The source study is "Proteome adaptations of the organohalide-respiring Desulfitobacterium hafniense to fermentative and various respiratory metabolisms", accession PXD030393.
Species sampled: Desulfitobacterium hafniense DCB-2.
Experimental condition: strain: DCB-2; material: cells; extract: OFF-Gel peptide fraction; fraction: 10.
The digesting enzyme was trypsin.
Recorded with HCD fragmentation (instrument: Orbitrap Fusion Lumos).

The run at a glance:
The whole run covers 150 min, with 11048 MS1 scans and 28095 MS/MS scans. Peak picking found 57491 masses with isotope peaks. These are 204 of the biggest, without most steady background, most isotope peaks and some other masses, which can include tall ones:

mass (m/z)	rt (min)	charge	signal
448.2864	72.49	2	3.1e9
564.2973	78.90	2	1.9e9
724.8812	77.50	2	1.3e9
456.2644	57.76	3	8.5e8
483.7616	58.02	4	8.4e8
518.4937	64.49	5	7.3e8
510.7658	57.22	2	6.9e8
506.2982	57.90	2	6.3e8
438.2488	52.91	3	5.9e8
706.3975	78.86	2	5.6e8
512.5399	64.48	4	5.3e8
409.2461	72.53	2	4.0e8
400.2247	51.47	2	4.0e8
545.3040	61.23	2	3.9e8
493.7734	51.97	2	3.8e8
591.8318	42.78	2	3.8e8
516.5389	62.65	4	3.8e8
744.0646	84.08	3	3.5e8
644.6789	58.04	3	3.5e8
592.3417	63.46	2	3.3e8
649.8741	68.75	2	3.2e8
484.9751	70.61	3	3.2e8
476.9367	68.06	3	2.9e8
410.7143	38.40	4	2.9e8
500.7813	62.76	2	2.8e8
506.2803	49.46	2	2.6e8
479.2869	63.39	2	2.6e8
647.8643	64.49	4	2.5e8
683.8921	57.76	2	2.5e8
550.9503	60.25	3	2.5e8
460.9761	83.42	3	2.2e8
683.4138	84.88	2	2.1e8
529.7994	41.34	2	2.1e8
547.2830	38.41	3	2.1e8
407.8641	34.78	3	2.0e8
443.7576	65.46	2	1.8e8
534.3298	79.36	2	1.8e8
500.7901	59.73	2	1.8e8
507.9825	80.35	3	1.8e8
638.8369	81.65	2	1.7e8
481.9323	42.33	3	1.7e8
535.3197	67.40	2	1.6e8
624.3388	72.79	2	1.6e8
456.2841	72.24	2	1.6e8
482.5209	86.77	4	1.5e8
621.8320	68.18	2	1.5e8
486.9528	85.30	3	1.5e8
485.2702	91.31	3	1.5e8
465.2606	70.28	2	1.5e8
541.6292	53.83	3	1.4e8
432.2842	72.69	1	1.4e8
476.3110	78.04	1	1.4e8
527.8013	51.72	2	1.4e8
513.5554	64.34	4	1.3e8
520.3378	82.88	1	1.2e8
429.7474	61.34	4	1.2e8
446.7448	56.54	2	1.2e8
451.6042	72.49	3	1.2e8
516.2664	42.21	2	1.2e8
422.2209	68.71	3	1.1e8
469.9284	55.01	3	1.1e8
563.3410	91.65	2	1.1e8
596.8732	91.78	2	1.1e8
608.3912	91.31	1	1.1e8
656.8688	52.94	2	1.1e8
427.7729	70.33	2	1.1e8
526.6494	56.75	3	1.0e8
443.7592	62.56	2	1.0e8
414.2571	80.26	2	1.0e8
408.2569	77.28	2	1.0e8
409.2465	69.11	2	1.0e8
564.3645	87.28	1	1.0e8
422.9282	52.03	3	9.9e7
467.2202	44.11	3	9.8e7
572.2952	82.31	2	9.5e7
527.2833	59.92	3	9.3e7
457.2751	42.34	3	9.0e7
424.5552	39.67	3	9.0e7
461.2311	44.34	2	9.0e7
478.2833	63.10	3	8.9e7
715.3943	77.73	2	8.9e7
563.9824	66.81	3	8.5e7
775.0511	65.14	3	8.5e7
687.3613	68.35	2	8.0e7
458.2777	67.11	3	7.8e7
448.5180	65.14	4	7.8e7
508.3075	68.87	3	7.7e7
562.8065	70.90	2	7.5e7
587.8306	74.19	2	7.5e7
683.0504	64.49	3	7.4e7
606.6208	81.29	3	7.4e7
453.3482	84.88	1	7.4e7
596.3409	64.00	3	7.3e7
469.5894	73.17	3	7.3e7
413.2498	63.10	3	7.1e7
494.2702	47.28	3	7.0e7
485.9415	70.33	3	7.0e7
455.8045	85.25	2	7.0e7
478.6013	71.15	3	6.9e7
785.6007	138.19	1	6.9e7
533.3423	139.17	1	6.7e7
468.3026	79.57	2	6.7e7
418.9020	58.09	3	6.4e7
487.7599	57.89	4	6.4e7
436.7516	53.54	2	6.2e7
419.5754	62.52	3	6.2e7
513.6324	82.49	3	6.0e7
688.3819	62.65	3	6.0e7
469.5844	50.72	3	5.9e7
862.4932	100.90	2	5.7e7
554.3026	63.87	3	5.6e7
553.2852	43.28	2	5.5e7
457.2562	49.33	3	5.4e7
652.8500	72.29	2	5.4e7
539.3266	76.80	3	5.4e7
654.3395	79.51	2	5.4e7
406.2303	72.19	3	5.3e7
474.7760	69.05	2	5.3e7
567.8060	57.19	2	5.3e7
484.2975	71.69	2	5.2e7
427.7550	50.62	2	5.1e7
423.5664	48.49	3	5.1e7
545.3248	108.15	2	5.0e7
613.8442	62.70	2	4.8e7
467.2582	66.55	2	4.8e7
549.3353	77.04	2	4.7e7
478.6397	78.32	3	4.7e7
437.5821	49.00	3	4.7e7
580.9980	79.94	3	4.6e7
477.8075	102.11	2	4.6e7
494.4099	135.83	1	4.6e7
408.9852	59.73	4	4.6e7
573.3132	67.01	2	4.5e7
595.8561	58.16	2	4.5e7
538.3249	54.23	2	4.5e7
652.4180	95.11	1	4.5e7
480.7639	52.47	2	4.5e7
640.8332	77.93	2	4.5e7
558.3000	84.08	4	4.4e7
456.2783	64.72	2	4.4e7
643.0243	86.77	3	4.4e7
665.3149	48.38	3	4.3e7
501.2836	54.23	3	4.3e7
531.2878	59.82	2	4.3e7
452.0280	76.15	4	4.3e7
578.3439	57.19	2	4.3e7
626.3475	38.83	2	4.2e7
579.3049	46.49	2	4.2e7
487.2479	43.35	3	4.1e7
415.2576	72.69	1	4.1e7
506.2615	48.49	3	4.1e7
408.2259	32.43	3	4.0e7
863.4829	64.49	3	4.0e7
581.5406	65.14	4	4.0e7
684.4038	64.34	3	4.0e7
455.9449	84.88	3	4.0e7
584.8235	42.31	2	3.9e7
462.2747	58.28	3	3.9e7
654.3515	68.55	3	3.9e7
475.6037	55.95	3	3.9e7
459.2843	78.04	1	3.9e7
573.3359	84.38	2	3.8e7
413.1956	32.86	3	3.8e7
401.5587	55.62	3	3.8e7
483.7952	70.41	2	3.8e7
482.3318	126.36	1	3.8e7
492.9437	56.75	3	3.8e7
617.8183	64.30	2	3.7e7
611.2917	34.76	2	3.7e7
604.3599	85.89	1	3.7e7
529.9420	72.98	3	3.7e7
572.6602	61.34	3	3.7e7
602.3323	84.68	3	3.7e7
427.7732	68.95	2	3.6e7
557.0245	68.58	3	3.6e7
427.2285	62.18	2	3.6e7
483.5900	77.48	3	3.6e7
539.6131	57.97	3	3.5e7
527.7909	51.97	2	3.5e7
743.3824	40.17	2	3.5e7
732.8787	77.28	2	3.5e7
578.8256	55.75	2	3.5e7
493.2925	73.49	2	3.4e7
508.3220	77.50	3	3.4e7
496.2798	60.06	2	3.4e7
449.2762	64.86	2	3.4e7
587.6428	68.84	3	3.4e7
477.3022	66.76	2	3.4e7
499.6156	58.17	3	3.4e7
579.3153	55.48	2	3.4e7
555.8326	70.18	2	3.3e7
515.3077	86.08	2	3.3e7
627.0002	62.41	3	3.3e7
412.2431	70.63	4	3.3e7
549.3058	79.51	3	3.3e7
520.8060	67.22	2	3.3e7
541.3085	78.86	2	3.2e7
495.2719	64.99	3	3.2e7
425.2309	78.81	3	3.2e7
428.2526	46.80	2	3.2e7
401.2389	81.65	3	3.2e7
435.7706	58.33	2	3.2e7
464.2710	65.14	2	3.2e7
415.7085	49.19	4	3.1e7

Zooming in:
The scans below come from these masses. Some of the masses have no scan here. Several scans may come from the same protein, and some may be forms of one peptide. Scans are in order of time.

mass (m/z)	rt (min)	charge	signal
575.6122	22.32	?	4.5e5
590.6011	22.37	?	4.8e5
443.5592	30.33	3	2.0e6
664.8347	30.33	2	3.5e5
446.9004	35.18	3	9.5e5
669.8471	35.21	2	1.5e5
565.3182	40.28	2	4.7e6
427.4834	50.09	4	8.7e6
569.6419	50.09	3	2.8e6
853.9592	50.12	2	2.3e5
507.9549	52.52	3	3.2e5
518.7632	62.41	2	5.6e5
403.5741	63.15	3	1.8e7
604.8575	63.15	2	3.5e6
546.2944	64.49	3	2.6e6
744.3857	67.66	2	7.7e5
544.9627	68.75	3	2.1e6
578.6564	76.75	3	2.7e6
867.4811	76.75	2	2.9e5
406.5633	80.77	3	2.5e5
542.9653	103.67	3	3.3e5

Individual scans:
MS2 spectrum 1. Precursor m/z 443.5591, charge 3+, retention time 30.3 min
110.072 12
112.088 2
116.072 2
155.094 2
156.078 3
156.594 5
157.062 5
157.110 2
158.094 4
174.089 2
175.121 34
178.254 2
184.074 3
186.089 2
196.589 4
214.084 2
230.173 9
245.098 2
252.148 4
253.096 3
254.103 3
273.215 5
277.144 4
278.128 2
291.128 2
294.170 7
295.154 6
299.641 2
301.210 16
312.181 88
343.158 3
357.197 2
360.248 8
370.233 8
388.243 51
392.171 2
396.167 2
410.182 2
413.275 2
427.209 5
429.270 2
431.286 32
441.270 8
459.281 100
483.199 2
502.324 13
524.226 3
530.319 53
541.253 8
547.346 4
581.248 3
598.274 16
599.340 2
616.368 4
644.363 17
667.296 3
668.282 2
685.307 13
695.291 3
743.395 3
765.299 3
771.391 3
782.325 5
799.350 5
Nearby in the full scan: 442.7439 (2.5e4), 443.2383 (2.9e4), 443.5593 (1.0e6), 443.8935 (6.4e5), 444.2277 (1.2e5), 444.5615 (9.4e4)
Candidate: (tmt)-ASAANSGNDHR (secure, 99%)
From: Glutamine synthetase catalytic region (Dhaf_1327, B8G265)
Fragment annotation: [(459.28, "b3"), (312.18, "y2"), (530.32, "b4"), (388.24, "b2"), (175.12, "y1"), (431.29, "a3"), (644.36, "b5"), (301.21, "b1"), (598.27, "y5"), (685.31, "y6"), (502.32, "a4"), (110.07, "imm. H"), (230.17, "tag ion"), (370.23, "b2-H2O"), (541.25, "y4"), (360.25, "a2"), (441.27, "b3-H2O"), (294.17, "y2-H2O"), (295.15, "y2-NH3"), (782.33, "y7-NH3"), (156.59, "y2 2+"), (273.22, "a1"), (799.35, "y7"), (427.21, "y3"), (158.09, "y1-NH3"), (616.37, "a5"), (524.23, "y4-NH3"), (581.25, "y5-NH3"), (771.39, "b7-NH3"), (253.10, "internal-DH"), (343.16, "y6 2+"), (667.30, "y6-H2O"), (668.28, "y6-NH3"), (186.09, "internal-AN"), (299.64, "y5 2+"), (157.11, "y1-H2O"), (291.13, "y5-NH3 2+"), (112.09, "imm. R-NH3"), (410.18, "y3-NH3")]

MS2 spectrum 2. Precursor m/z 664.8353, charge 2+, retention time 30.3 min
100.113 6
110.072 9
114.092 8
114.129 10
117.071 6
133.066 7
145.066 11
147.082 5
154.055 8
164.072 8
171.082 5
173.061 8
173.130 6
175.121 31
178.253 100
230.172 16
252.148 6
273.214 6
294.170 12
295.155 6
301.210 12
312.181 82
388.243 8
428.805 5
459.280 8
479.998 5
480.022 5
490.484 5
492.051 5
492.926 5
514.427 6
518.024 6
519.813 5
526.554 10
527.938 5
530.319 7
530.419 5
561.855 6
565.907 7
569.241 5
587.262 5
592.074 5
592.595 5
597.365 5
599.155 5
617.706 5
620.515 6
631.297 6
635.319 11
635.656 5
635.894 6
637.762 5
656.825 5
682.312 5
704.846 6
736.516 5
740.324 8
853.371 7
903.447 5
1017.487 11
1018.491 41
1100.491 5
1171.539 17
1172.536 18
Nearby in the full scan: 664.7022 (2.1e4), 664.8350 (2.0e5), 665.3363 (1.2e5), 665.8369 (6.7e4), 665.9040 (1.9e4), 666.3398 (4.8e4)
Same neutral mass as scan 1, in a different charge state and at about the same time. Recurring here: scan 1's b1, b2, b3, b4, y1 and y2.
Candidate: (tmt)-ASAANSGNDHR (secure, 99%)
From: Glutamine synthetase catalytic region (Dhaf_1327, B8G265)
Fragment annotation: [(312.18, "y2"), (175.12, "y1"), (230.17, "tag ion"), (301.21, "b1"), (294.17, "y2-H2O"), (1017.49, "b9"), (110.07, "imm. H"), (388.24, "b2"), (459.28, "b3"), (530.32, "b4"), (853.37, "y8-NH3"), (273.21, "a1"), (295.16, "y2-NH3")]

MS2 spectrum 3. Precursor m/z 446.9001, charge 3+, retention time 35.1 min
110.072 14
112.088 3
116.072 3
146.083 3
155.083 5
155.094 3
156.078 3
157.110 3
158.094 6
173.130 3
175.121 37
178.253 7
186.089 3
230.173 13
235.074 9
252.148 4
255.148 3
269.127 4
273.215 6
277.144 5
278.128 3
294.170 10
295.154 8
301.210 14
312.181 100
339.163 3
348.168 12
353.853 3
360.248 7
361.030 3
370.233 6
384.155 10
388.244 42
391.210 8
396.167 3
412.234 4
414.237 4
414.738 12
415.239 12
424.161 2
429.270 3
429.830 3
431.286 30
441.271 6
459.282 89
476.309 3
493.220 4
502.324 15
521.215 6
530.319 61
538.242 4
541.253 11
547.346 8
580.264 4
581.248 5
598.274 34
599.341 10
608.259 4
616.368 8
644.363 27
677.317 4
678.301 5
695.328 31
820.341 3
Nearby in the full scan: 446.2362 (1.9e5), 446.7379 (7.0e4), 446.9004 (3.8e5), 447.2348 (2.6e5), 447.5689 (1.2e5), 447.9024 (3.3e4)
Candidate: (tmt)-ASAANPGNDHR (secure, 99%)
From: a variant or close relative of Glutamine synthetase catalytic region (Dhaf_1327, B8G265)
Fragment annotation: [(312.18, "y2"), (459.28, "b3"), (530.32, "b4"), (388.24, "b2"), (175.12, "y1"), (598.27, "y5"), (695.33, "y6"), (431.29, "a3"), (644.36, "b5"), (502.32, "a4"), (301.21, "b1"), (110.07, "imm. H"), (230.17, "tag ion"), (348.17, "y6 2+"), (541.25, "y4"), (384.16, "internal-PGND"), (294.17, "y2-H2O"), (616.37, "a5"), (295.15, "y2-NH3"), (360.25, "a2"), (273.22, "a1"), (521.22, "internal-PGNDH"), (370.23, "b2-H2O"), (158.09, "y1-NH3"), (441.27, "b3-H2O"), (678.30, "y6-NH3"), (155.08, "internal-PG"), (581.25, "y5-NH3"), (269.13, "internal-NPG"), (677.32, "y6-H2O"), (580.26, "y5-H2O"), (157.11, "y1-H2O"), (112.09, "imm. R-NH3"), (186.09, "internal-AN"), (339.16, "y6-H2O 2+"), (424.16, "internal-GNDH")]

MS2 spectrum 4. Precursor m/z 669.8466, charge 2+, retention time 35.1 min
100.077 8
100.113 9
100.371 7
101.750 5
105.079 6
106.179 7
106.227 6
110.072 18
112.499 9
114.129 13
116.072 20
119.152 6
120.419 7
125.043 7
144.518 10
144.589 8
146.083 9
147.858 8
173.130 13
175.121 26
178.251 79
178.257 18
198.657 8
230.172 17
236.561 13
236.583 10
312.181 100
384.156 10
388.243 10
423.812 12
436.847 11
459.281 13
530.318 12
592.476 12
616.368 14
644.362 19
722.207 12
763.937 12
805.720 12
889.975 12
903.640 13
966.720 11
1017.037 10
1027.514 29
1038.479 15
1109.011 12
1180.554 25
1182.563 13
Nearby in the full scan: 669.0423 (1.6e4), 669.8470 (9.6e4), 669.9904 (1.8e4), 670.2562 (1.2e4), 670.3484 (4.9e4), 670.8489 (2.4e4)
The same neutral mass as scan 3, at another charge and at about the same time. Recurring here: scan 3's b2, b3, b4, b5, y1 and y2.
Candidate: (tmt)-ASAANPGNDHR (secure, 99%)
From: a variant or close relative of Glutamine synthetase catalytic region (Dhaf_1327, B8G265)
Fragment annotation: [(312.18, "y2"), (1027.51, "b9"), (175.12, "y1"), (644.36, "b5"), (110.07, "imm. H"), (230.17, "tag ion"), (1038.48, "y10"), (616.37, "a5"), (459.28, "b3"), (530.32, "b4"), (388.24, "b2"), (384.16, "internal-PGND")]

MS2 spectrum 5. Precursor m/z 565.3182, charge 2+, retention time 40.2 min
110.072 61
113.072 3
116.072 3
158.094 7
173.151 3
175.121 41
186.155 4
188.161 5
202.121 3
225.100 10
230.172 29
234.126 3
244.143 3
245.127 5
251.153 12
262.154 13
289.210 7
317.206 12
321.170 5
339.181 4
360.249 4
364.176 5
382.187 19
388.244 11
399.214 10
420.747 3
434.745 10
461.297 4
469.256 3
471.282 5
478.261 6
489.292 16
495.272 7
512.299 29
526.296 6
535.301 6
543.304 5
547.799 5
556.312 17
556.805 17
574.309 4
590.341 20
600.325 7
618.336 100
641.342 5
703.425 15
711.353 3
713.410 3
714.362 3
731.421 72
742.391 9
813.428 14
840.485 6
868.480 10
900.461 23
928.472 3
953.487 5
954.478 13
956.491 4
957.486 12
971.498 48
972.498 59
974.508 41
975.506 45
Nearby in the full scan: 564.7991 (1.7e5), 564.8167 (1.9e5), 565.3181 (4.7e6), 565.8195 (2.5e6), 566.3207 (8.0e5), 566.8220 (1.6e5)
Candidate: (tmt)-SATELHSR (secure, 99%)
From: Glutamine synthetase catalytic region (Dhaf_1327, B8G265)
Fragment annotation: [(618.34, "b4"), (731.42, "b5"), (110.07, "imm. H"), (175.12, "y1"), (512.30, "y4"), (230.17, "tag ion"), (590.34, "a4"), (382.19, "y3-NH3"), (556.31, "prec-H2O 2+"), (556.81, "prec-NH3 2+"), (489.29, "b3"), (703.43, "a5"), (813.43, "y7"), (262.15, "y2"), (251.15, "internal-LH"), (317.21, "b1"), (388.24, "b2"), (434.75, "b6 2+"), (399.21, "y3"), (225.10, "internal-HS"), (868.48, "b6"), (742.39, "y6"), (600.33, "b4-H2O"), (289.21, "a1"), (158.09, "y1-NH3"), (495.27, "y4-NH3"), (840.49, "a6"), (478.26, "b7 2+"), (245.13, "y2-NH3"), (471.28, "b3-H2O"), (641.34, "y5"), (360.25, "a2"), (461.30, "a3"), (713.41, "b5-H2O"), (469.26, "b7-H2O 2+"), (244.14, "y2-H2O")]

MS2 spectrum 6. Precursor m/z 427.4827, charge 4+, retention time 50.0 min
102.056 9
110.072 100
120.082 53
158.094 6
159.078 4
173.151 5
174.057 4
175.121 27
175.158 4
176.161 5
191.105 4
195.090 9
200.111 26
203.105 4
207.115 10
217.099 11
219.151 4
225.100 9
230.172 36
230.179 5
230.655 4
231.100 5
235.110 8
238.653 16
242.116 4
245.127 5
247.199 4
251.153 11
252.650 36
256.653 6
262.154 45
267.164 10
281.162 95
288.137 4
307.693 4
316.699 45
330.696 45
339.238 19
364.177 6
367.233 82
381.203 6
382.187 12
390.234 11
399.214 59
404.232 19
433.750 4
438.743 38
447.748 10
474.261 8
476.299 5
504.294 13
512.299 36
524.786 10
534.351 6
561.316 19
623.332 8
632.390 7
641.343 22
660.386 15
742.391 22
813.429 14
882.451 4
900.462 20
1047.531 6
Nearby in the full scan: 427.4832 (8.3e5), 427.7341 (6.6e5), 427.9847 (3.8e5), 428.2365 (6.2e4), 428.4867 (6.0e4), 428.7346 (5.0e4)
Compared with scan 5, the neutral mass is about 577.28 Da heavier. Shared peaks include that scan's y1, y2, y3, y4, y5, y6 and y7.
Candidate: (tmt)-HHGVFSATELHSR (secure, 99%)
From: Glutamine synthetase catalytic region (Dhaf_1327, B8G265)
Fragment annotation: [(110.07, "imm. H"), (281.16, "b3 2+"), (367.23, "b1"), (399.21, "y3"), (120.08, "imm. F"), (330.70, "b4 2+"), (262.15, "y2"), (438.74, "b6-H2O 2+"), (230.17, "tag ion"), (252.65, "b2 2+"), (512.30, "y4"), (175.12, "y1"), (200.11, "y3 2+"), (641.34, "y5"), (742.39, "y6"), (900.46, "y8"), (339.24, "a1"), (404.23, "b5 2+"), (561.32, "b3"), (660.39, "b4"), (813.43, "y7"), (504.29, "b2"), (382.19, "y3-NH3"), (251.15, "internal-LH"), (217.10, "internal-FS-H2O"), (207.12, "internal-FS-CO"), (447.75, "b6 2+"), (524.79, "b8-H2O 2+"), (102.06, "imm. E"), (225.10, "internal-HS"), (195.09, "internal-HG"), (474.26, "b7-H2O 2+"), (623.33, "y5-H2O"), (235.11, "internal-FS"), (632.39, "a4"), (381.20, "y3-H2O"), (256.65, "y4 2+"), (158.09, "y1-NH3"), (1047.53, "y9"), (245.13, "y2-NH3"), (231.10, "internal-TE"), (476.30, "a2"), (882.45, "y8-H2O"), (203.11, "internal-TE-CO"), (191.11, "y3-H2O 2+"), (159.08, "internal-SA")]

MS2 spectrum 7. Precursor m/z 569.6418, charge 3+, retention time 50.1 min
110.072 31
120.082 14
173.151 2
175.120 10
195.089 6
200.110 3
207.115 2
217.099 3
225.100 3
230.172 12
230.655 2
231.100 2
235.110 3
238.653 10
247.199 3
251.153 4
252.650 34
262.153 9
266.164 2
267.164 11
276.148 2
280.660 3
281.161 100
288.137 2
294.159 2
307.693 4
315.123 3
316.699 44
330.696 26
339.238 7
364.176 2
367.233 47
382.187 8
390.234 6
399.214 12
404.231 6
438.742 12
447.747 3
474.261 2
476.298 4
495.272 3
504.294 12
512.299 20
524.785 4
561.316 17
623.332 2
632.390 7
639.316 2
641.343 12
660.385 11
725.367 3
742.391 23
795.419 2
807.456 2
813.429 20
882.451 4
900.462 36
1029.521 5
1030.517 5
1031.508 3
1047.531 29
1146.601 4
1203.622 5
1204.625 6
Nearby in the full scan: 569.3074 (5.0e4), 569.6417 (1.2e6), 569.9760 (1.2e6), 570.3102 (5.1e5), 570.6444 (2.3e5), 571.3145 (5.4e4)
Same neutral mass as scan 6, at another charge and at about the same time. Recurring here: scan 6's y3, y3 2+, y4, y5, y6, y7, y8 and y9.
Candidate: (tmt)-HHGVFSATELHSR (secure, 99%)
From: Glutamine synthetase catalytic region (Dhaf_1327, B8G265)
Fragment annotation: [(281.16, "b3 2+"), (367.23, "b1"), (900.46, "y8"), (252.65, "b2 2+"), (110.07, "imm. H"), (1047.53, "y9"), (330.70, "b4 2+"), (742.39, "y6"), (813.43, "y7"), (512.30, "y4"), (561.32, "b3"), (120.08, "imm. F"), (438.74, "b6-H2O 2+"), (399.21, "y3"), (641.34, "y5"), (230.17, "tag ion"), (504.29, "b2"), (660.39, "b4"), (175.12, "y1"), (262.15, "y2"), (382.19, "y3-NH3"), (339.24, "a1"), (632.39, "a4"), (1204.63, "y11 isotope"), (195.09, "internal-HG"), (404.23, "b5 2+"), (1030.52, "y9-H2O isotope"), (1029.52, "y9-H2O"), (1203.62, "y11"), (882.45, "y8-H2O"), (251.15, "internal-LH"), (1146.60, "y10"), (524.79, "b8-H2O 2+"), (476.30, "a2"), (447.75, "b6 2+"), (225.10, "internal-HS"), (495.27, "y4-NH3"), (235.11, "internal-FS"), (725.37, "y6-NH3"), (200.11, "y3 2+"), (217.10, "internal-FS-H2O"), (623.33, "y5-H2O"), (231.10, "internal-TE"), (474.26, "b7-H2O 2+"), (294.16, "internal-HGV"), (807.46, "b5"), (207.12, "internal-FS-CO"), (795.42, "y7-H2O")]

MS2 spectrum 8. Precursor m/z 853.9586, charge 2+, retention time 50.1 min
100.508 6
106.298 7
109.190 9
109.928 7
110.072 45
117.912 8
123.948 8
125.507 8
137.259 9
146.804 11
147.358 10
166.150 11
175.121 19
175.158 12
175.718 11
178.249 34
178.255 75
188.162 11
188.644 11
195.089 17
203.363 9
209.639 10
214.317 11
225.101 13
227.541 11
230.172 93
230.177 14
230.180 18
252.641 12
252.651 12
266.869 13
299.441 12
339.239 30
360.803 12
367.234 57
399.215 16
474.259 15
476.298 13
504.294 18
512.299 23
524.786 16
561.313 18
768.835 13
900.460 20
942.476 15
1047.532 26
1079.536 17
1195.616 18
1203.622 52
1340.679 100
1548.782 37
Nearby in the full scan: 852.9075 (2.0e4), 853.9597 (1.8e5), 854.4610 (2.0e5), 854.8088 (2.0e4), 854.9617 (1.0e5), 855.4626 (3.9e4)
The same neutral mass as scan 7, in a different charge state and at about the same time. Shared peaks include scan 7's b2, b3, y1, y3, y4, y8, y9 and y11.
Candidate: (tmt)-HHGVFSATELHSR (secure, 99%)
From: Glutamine synthetase catalytic region (Dhaf_1327, B8G265)
Fragment annotation: [(1340.68, "y12"), (230.17, "tag ion"), (367.23, "b1"), (1203.62, "y11"), (110.07, "imm. H"), (339.24, "a1"), (1047.53, "y9"), (512.30, "y4"), (900.46, "y8"), (175.12, "y1"), (1195.62, "b9"), (561.31, "b3"), (504.29, "b2"), (195.09, "internal-HG"), (399.22, "y3"), (524.79, "b8-H2O 2+"), (474.26, "b7-H2O 2+"), (225.10, "internal-HS"), (476.30, "a2")]

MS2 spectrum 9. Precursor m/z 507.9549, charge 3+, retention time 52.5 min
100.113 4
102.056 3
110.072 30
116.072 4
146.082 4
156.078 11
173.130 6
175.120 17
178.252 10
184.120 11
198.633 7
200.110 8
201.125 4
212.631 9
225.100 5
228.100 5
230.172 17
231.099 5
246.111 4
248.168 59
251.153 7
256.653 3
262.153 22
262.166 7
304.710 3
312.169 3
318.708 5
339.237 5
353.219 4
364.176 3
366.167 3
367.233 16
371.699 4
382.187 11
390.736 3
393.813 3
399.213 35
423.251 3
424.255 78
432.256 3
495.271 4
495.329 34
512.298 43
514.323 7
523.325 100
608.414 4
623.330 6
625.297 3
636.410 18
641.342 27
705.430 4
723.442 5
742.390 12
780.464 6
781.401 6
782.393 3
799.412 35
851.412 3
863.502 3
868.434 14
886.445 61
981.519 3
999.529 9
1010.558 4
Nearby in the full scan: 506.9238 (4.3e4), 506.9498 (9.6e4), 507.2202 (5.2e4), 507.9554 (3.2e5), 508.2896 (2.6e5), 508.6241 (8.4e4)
Candidate: (tmt)-HGVLSGTELHSR (secure, 99%)
From: a variant or close relative of Glutamine synthetase catalytic region (Dhaf_1327, B8G265)
Fragment annotation: [(523.33, "b3"), (424.26, "b2"), (886.45, "y8"), (512.30, "y4"), (399.21, "y3"), (799.41, "y7"), (495.33, "a3"), (110.07, "imm. H"), (641.34, "y5"), (262.15, "y2"), (636.41, "b4"), (230.17, "tag ion"), (175.12, "y1"), (367.23, "b1"), (868.43, "y8-H2O"), (742.39, "y6"), (382.19, "y3-NH3"), (184.12, "b1 2+"), (999.53, "y9"), (212.63, "b2 2+"), (200.11, "y3 2+"), (251.15, "internal-LH"), (262.17, "b3 2+"), (781.40, "y7-H2O"), (780.46, "b6"), (623.33, "y5-H2O"), (173.13, "internal-LS-CO"), (228.10, "internal-SGT-H2O"), (318.71, "b4 2+"), (225.10, "internal-HS"), (231.10, "internal-TE"), (723.44, "b5"), (339.24, "a1"), (201.13, "internal-LS"), (353.22, "b5-H2O 2+"), (705.43, "b5-H2O"), (371.70, "y6 2+"), (608.41, "a4"), (495.27, "y4-NH3"), (1010.56, "b8"), (246.11, "internal-SGT"), (863.50, "b7-H2O"), (256.65, "y4 2+"), (102.06, "imm. E"), (981.52, "y9-H2O"), (782.39, "y7-NH3"), (432.26, "b7-H2O 2+"), (390.74, "b6 2+"), (312.17, "y5-H2O 2+")]

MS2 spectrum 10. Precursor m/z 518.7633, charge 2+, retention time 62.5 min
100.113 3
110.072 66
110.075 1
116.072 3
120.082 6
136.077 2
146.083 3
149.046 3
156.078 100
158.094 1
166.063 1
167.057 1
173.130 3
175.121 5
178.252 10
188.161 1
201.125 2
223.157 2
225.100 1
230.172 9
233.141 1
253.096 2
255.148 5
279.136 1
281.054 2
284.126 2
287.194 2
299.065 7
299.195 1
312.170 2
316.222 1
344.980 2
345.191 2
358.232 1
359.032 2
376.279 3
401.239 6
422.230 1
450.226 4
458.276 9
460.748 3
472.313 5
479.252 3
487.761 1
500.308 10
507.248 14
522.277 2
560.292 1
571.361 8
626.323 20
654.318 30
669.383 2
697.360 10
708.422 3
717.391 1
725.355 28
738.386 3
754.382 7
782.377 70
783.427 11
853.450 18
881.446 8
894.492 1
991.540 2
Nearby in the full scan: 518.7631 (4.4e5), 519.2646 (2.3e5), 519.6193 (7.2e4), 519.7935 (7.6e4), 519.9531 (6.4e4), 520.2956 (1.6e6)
Candidate: (tmt)-GAYNM(ox)VH (probable, 85%)
From: L-threonine dehydratase (ilvA, B8FYH6)
Fragment annotation: [(156.08, "y1"), (782.38, "b5"), (110.07, "imm. H"), (853.45, "a6"), (230.17, "tag ion"), (881.45, "b6"), (754.38, "a5"), (255.15, "y2"), (287.19, "b1"), (136.08, "imm. Y"), (358.23, "b2")]

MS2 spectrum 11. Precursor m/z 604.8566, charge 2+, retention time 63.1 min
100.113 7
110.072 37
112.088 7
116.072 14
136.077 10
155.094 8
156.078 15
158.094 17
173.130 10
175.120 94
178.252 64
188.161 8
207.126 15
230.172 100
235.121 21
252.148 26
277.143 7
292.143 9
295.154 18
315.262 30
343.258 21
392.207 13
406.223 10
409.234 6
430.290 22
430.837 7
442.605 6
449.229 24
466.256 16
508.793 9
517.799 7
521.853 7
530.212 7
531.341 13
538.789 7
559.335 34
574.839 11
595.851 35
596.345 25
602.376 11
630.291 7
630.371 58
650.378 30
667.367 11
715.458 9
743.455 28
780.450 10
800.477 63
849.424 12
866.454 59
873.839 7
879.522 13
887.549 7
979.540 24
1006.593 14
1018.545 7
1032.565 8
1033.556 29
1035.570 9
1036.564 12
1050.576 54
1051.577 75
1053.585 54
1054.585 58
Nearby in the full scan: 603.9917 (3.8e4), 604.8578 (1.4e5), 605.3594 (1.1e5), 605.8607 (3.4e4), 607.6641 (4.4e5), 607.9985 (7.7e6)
Candidate: (tmt)-ISEALGPHR (secure, 99%)
From: Agmatinase (DSY0233, Q251M0)
Fragment annotation: [(230.17, "tag ion"), (175.12, "y1"), (800.48, "b6"), (866.45, "y8"), (630.37, "b4"), (110.07, "imm. H"), (595.85, "prec-H2O 2+"), (559.34, "b3"), (315.26, "a1"), (650.38, "y6"), (743.46, "b5"), (596.35, "prec-NH3 2+"), (449.23, "y4-NH3"), (430.29, "b2"), (343.26, "b1"), (235.12, "internal-PH"), (295.15, "y2-NH3"), (158.09, "y1-NH3"), (466.26, "y4"), (207.13, "internal-PH-CO"), (531.34, "a3"), (392.21, "y3-NH3"), (879.52, "b7-H2O"), (849.42, "y8-NH3"), (602.38, "a4"), (292.14, "internal-GPH"), (715.46, "a5"), (508.79, "b8-H2O 2+"), (517.80, "b8 2+"), (112.09, "imm. R-NH3"), (409.23, "y3")]

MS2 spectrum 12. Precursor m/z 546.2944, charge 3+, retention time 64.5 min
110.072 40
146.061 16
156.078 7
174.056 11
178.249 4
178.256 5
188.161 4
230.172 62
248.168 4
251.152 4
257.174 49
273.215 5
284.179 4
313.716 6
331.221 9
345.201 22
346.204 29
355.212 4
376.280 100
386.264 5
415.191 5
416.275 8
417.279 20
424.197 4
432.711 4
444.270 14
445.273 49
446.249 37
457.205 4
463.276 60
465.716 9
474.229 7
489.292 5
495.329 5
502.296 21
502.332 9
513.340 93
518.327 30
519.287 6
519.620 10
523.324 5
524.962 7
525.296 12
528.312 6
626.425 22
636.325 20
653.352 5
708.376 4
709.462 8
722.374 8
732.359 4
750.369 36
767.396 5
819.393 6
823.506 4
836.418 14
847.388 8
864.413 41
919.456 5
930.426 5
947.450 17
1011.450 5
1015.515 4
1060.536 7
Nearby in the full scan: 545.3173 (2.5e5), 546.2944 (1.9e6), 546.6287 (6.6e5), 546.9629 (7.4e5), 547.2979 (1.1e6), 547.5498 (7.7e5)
Candidate: (tmt)-TDW(kyn)NNM(ox)LHK(tmt) (probable, 90%)
From: Peptidase C14, ICE, catalytic subunit p20, active site (Dhaf_4147, B8FTR3)
Fragment annotation: [(376.28, "y1"), (513.34, "y2"), (230.17, "tag ion"), (257.17, "y2 2+"), (864.41, "b5"), (110.07, "imm. H"), (446.25, "b2"), (750.37, "b4"), (626.43, "y3"), (636.33, "b3"), (947.45, "b6-CH4SO"), (836.42, "a5"), (525.30, "prec-CH4SO 3+ isotope"), (331.22, "b1"), (722.37, "a4"), (847.39, "b5-NH3"), (709.46, "y4-CH4SO"), (524.96, "prec-CH4SO 3+"), (1060.54, "b7-CH4SO"), (313.72, "y3 2+"), (1011.45, "b6"), (495.33, "y2-H2O"), (732.36, "b4-H2O"), (823.51, "y5-CH4SO"), (251.15, "internal-LH")]

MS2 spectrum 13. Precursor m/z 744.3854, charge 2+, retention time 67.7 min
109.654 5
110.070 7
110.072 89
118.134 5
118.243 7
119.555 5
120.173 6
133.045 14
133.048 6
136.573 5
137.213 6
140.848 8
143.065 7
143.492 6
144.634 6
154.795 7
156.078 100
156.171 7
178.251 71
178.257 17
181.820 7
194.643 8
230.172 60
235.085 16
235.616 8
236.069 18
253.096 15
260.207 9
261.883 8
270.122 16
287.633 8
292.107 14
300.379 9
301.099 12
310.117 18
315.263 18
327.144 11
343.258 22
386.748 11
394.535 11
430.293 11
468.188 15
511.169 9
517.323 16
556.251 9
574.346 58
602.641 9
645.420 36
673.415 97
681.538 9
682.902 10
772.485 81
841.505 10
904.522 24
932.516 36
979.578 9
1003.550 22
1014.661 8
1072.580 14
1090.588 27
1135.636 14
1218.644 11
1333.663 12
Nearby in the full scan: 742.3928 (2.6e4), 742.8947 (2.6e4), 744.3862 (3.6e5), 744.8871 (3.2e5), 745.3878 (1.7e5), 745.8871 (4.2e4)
Candidate: (tmt)-LSSGVVC(cam)ASAGNH (secure, 99%)
From: L-threonine dehydratase (ilvA, B8FYH6)
Fragment annotation: [(156.08, "y1"), (673.42, "b5"), (110.07, "imm. H"), (772.49, "b6"), (230.17, "tag ion"), (574.35, "b4"), (932.52, "b7"), (645.42, "a5"), (1090.59, "b9"), (904.52, "a7"), (343.26, "b1"), (1003.55, "b8"), (310.12, "y3-NH3"), (315.26, "a1"), (270.12, "y2"), (517.32, "b3"), (253.10, "y2-NH3"), (468.19, "y5-NH3"), (133.05, "imm. C(cam)"), (1072.58, "b9-H2O"), (327.14, "y3"), (1218.64, "b11"), (430.29, "b2"), (556.25, "y6")]

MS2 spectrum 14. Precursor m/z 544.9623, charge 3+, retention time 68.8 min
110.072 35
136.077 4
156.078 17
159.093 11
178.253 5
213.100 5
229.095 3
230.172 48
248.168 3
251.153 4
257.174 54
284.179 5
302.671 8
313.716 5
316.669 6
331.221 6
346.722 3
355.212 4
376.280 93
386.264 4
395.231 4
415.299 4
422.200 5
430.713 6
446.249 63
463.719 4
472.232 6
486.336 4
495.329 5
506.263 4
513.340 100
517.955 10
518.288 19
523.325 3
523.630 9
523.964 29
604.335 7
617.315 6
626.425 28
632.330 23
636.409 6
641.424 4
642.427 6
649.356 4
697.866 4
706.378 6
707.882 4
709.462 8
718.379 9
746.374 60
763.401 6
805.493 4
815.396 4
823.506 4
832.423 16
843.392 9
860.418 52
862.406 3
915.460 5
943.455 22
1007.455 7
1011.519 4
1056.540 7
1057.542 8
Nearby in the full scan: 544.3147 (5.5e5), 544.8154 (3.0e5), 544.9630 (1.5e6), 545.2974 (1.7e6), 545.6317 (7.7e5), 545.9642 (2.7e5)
Against scan 12, this peptide measures about 4.00 Da lighter. The peaks in common include that scan's b1, b2, y1, y2, y2 2+, y3 and y3 2+. Shifted by that mass: that scan's b3 to 632.33, b4 to 746.37, b5 to 860.42, b6 to 1007.46.
Candidate: (tmt)-TDWNNM(ox)LHK(tmt) (secure, 99%)
From: Peptidase C14, ICE, catalytic subunit p20, active site (Dhaf_4147, B8FTR3)
Fragment annotation: [(513.34, "y2"), (376.28, "y1"), (446.25, "b2"), (746.37, "b4"), (257.17, "y2 2+"), (860.42, "b5"), (230.17, "tag ion"), (110.07, "imm. H"), (626.43, "y3"), (632.33, "b3"), (943.46, "b6-CH4SO"), (832.42, "a5"), (159.09, "imm. W"), (523.63, "prec-CH4SO 3+"), (718.38, "a4"), (843.39, "b5-NH3"), (1057.54, "b7-CH4SO isotope"), (709.46, "y4-CH4SO"), (1056.54, "b7-CH4SO"), (604.34, "a3"), (1007.46, "b6"), (331.22, "b1"), (313.72, "y3 2+"), (495.33, "y2-H2O"), (823.51, "y5-CH4SO"), (251.15, "internal-LH"), (229.10, "internal-NN")]

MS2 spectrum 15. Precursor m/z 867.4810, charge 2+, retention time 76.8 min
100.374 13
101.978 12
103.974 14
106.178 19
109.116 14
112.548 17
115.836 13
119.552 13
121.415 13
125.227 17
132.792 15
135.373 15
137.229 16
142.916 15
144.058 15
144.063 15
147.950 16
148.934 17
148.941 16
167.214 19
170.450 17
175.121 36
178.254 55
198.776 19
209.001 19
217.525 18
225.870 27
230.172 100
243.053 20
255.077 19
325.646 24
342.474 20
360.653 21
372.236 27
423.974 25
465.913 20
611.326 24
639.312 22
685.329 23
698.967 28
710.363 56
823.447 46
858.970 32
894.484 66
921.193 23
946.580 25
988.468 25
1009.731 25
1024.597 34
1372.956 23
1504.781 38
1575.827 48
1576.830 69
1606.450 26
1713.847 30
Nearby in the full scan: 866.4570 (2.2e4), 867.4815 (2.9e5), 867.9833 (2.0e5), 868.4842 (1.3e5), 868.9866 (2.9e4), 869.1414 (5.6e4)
Candidate: (tmt)-YSTELAHSINTIR (probable, 90%)
From: Glutamine synthetase catalytic region (Dhaf_1327, B8G265)
Fragment annotation: [(230.17, "tag ion"), (894.48, "b6"), (710.36, "b4"), (823.45, "b5"), (175.12, "y1"), (1024.60, "y9"), (858.97, "prec-NH3 2+")]

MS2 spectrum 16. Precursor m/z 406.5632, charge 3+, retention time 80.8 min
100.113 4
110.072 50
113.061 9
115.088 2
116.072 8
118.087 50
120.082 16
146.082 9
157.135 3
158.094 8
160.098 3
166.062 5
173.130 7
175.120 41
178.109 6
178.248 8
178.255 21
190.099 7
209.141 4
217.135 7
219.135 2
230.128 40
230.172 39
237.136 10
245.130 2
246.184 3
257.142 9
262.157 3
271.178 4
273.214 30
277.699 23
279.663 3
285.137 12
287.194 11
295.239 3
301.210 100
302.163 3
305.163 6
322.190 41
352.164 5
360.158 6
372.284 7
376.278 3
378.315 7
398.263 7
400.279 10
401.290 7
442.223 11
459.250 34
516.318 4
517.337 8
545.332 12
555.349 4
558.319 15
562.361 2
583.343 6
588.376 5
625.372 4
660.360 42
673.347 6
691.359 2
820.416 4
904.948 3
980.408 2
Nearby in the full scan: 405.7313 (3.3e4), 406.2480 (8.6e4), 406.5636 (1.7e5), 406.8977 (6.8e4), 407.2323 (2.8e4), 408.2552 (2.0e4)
Candidate: (tmt)-APFDVHFR (secure, 99%)
From: Prevent-host-death family protein (Dhaf_4056, B8FT50)
Fragment annotation: [(301.21, "b1"), (110.07, "imm. H"), (660.36, "b4"), (322.19, "y2"), (175.12, "y1"), (230.13, "y3 2+"), (230.17, "tag ion"), (459.25, "y3"), (273.21, "a1"), (120.08, "imm. F"), (558.32, "y4"), (545.33, "b3"), (285.14, "internal-HF"), (442.22, "y3-NH3"), (237.14, "internal-VH"), (257.14, "internal-HF-CO"), (517.34, "a3"), (158.09, "y1-NH3"), (398.26, "b2"), (217.14, "internal-PF-CO"), (673.35, "y5"), (305.16, "y2-NH3"), (360.16, "internal-PFD"), (352.16, "internal-DVH"), (209.14, "internal-VH-CO"), (820.42, "y6"), (279.66, "y4 2+"), (245.13, "internal-PF")]

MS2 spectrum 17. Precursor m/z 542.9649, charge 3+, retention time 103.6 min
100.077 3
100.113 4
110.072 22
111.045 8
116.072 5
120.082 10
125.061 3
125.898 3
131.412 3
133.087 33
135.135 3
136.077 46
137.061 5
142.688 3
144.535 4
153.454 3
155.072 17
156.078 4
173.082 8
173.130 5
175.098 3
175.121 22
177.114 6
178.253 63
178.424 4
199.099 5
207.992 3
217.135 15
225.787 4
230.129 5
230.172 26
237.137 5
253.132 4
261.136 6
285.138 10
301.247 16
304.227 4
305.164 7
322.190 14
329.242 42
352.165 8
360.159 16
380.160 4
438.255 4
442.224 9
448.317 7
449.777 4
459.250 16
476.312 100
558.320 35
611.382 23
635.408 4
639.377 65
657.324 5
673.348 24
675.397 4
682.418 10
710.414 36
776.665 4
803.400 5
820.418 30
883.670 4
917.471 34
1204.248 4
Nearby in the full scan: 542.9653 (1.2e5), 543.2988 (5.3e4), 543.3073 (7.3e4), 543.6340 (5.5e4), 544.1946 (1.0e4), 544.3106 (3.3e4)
Against scan 16, this peptide measures about 409.21 Da heavier. The peaks in common include that scan's y1, y2, y3, y3 2+, y4, y5 and y6. Moved by the same mass: that scan's b1 to 710.41 (b4 here).
Candidate: (tmt)-VFYAPFDVHFR (secure, 99%)
From: Prevent-host-death family protein (Dhaf_4056, B8FT50)
Fragment annotation: [(476.31, "b2"), (639.38, "b3"), (136.08, "imm. Y"), (329.24, "b1"), (710.41, "b4"), (558.32, "y4"), (917.47, "y7"), (820.42, "y6"), (230.17, "tag ion"), (673.35, "y5"), (611.38, "a3"), (110.07, "imm. H"), (175.12, "y1"), (301.25, "a1"), (360.16, "internal-PFD"), (459.25, "y3"), (322.19, "y2"), (682.42, "a4"), (120.08, "imm. F"), (285.14, "internal-HF"), (442.22, "y3-NH3"), (352.17, "internal-DVH"), (448.32, "a2"), (305.16, "y2-NH3"), (230.13, "y3 2+"), (237.14, "internal-VH")]

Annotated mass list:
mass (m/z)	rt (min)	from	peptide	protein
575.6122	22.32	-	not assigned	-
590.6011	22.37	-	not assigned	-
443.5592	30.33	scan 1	(tmt)-ASAANSGNDHR	Glutamine synthetase catalytic region (B8G265)
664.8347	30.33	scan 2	(tmt)-ASAANSGNDHR	Glutamine synthetase catalytic region (B8G265)
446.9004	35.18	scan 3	(tmt)-ASAANPGNDHR	a variant or close relative of Glutamine synthetase catalytic region (B8G265)
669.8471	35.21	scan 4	(tmt)-ASAANPGNDHR	a variant or close relative of Glutamine synthetase catalytic region (B8G265)
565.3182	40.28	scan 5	(tmt)-SATELHSR	Glutamine synthetase catalytic region (B8G265)
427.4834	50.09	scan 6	(tmt)-HHGVFSATELHSR	Glutamine synthetase catalytic region (B8G265)
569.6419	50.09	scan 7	(tmt)-HHGVFSATELHSR	Glutamine synthetase catalytic region (B8G265)
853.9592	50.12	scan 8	(tmt)-HHGVFSATELHSR	Glutamine synthetase catalytic region (B8G265)
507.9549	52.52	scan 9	(tmt)-HGVLSGTELHSR	a variant or close relative of Glutamine synthetase catalytic region (B8G265)
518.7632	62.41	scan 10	(tmt)-GAYNM(ox)VH	ilvA
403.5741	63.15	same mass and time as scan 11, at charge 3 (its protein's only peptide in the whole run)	(tmt)-ISEALGPHR	Agmatinase (Q251M0) (rests on one peptide)
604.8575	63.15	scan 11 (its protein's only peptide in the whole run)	(tmt)-ISEALGPHR	Agmatinase (Q251M0) (rests on one peptide)
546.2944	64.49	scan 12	(tmt)-TDW(kyn)NNM(ox)LHK(tmt)	Peptidase C14, ICE, catalytic subunit p20, active site (B8FTR3)
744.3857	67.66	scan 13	(tmt)-LSSGVVC(cam)ASAGNH	ilvA
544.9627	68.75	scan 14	(tmt)-TDWNNM(ox)LHK(tmt)	Peptidase C14, ICE, catalytic subunit p20, active site (B8FTR3)
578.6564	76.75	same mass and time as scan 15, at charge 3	(tmt)-YSTELAHSINTIR	Glutamine synthetase catalytic region (B8G265)
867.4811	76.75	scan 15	(tmt)-YSTELAHSINTIR	Glutamine synthetase catalytic region (B8G265)
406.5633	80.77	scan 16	(tmt)-APFDVHFR	Prevent-host-death family protein (B8FT50)
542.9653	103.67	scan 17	(tmt)-VFYAPFDVHFR	Prevent-host-death family protein (B8FT50)

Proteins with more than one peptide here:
- Scans 1, 2, 3, 4, 5, 6, 7, 8, 9 and 15: 6 peptides of Glutamine synthetase catalytic region (Dhaf_1327, B8G265) or of its close relatives.
- Scans 10 and 13: 2 peptides of L-threonine dehydratase (ilvA, B8FYH6). These scans cover residues 56-62 and 69-81 of its 415 residues.
- Scans 16 and 17: 2 peptides of Prevent-host-death family protein (Dhaf_4056, B8FT50). These scans cover residues 133-143 of its 257 residues.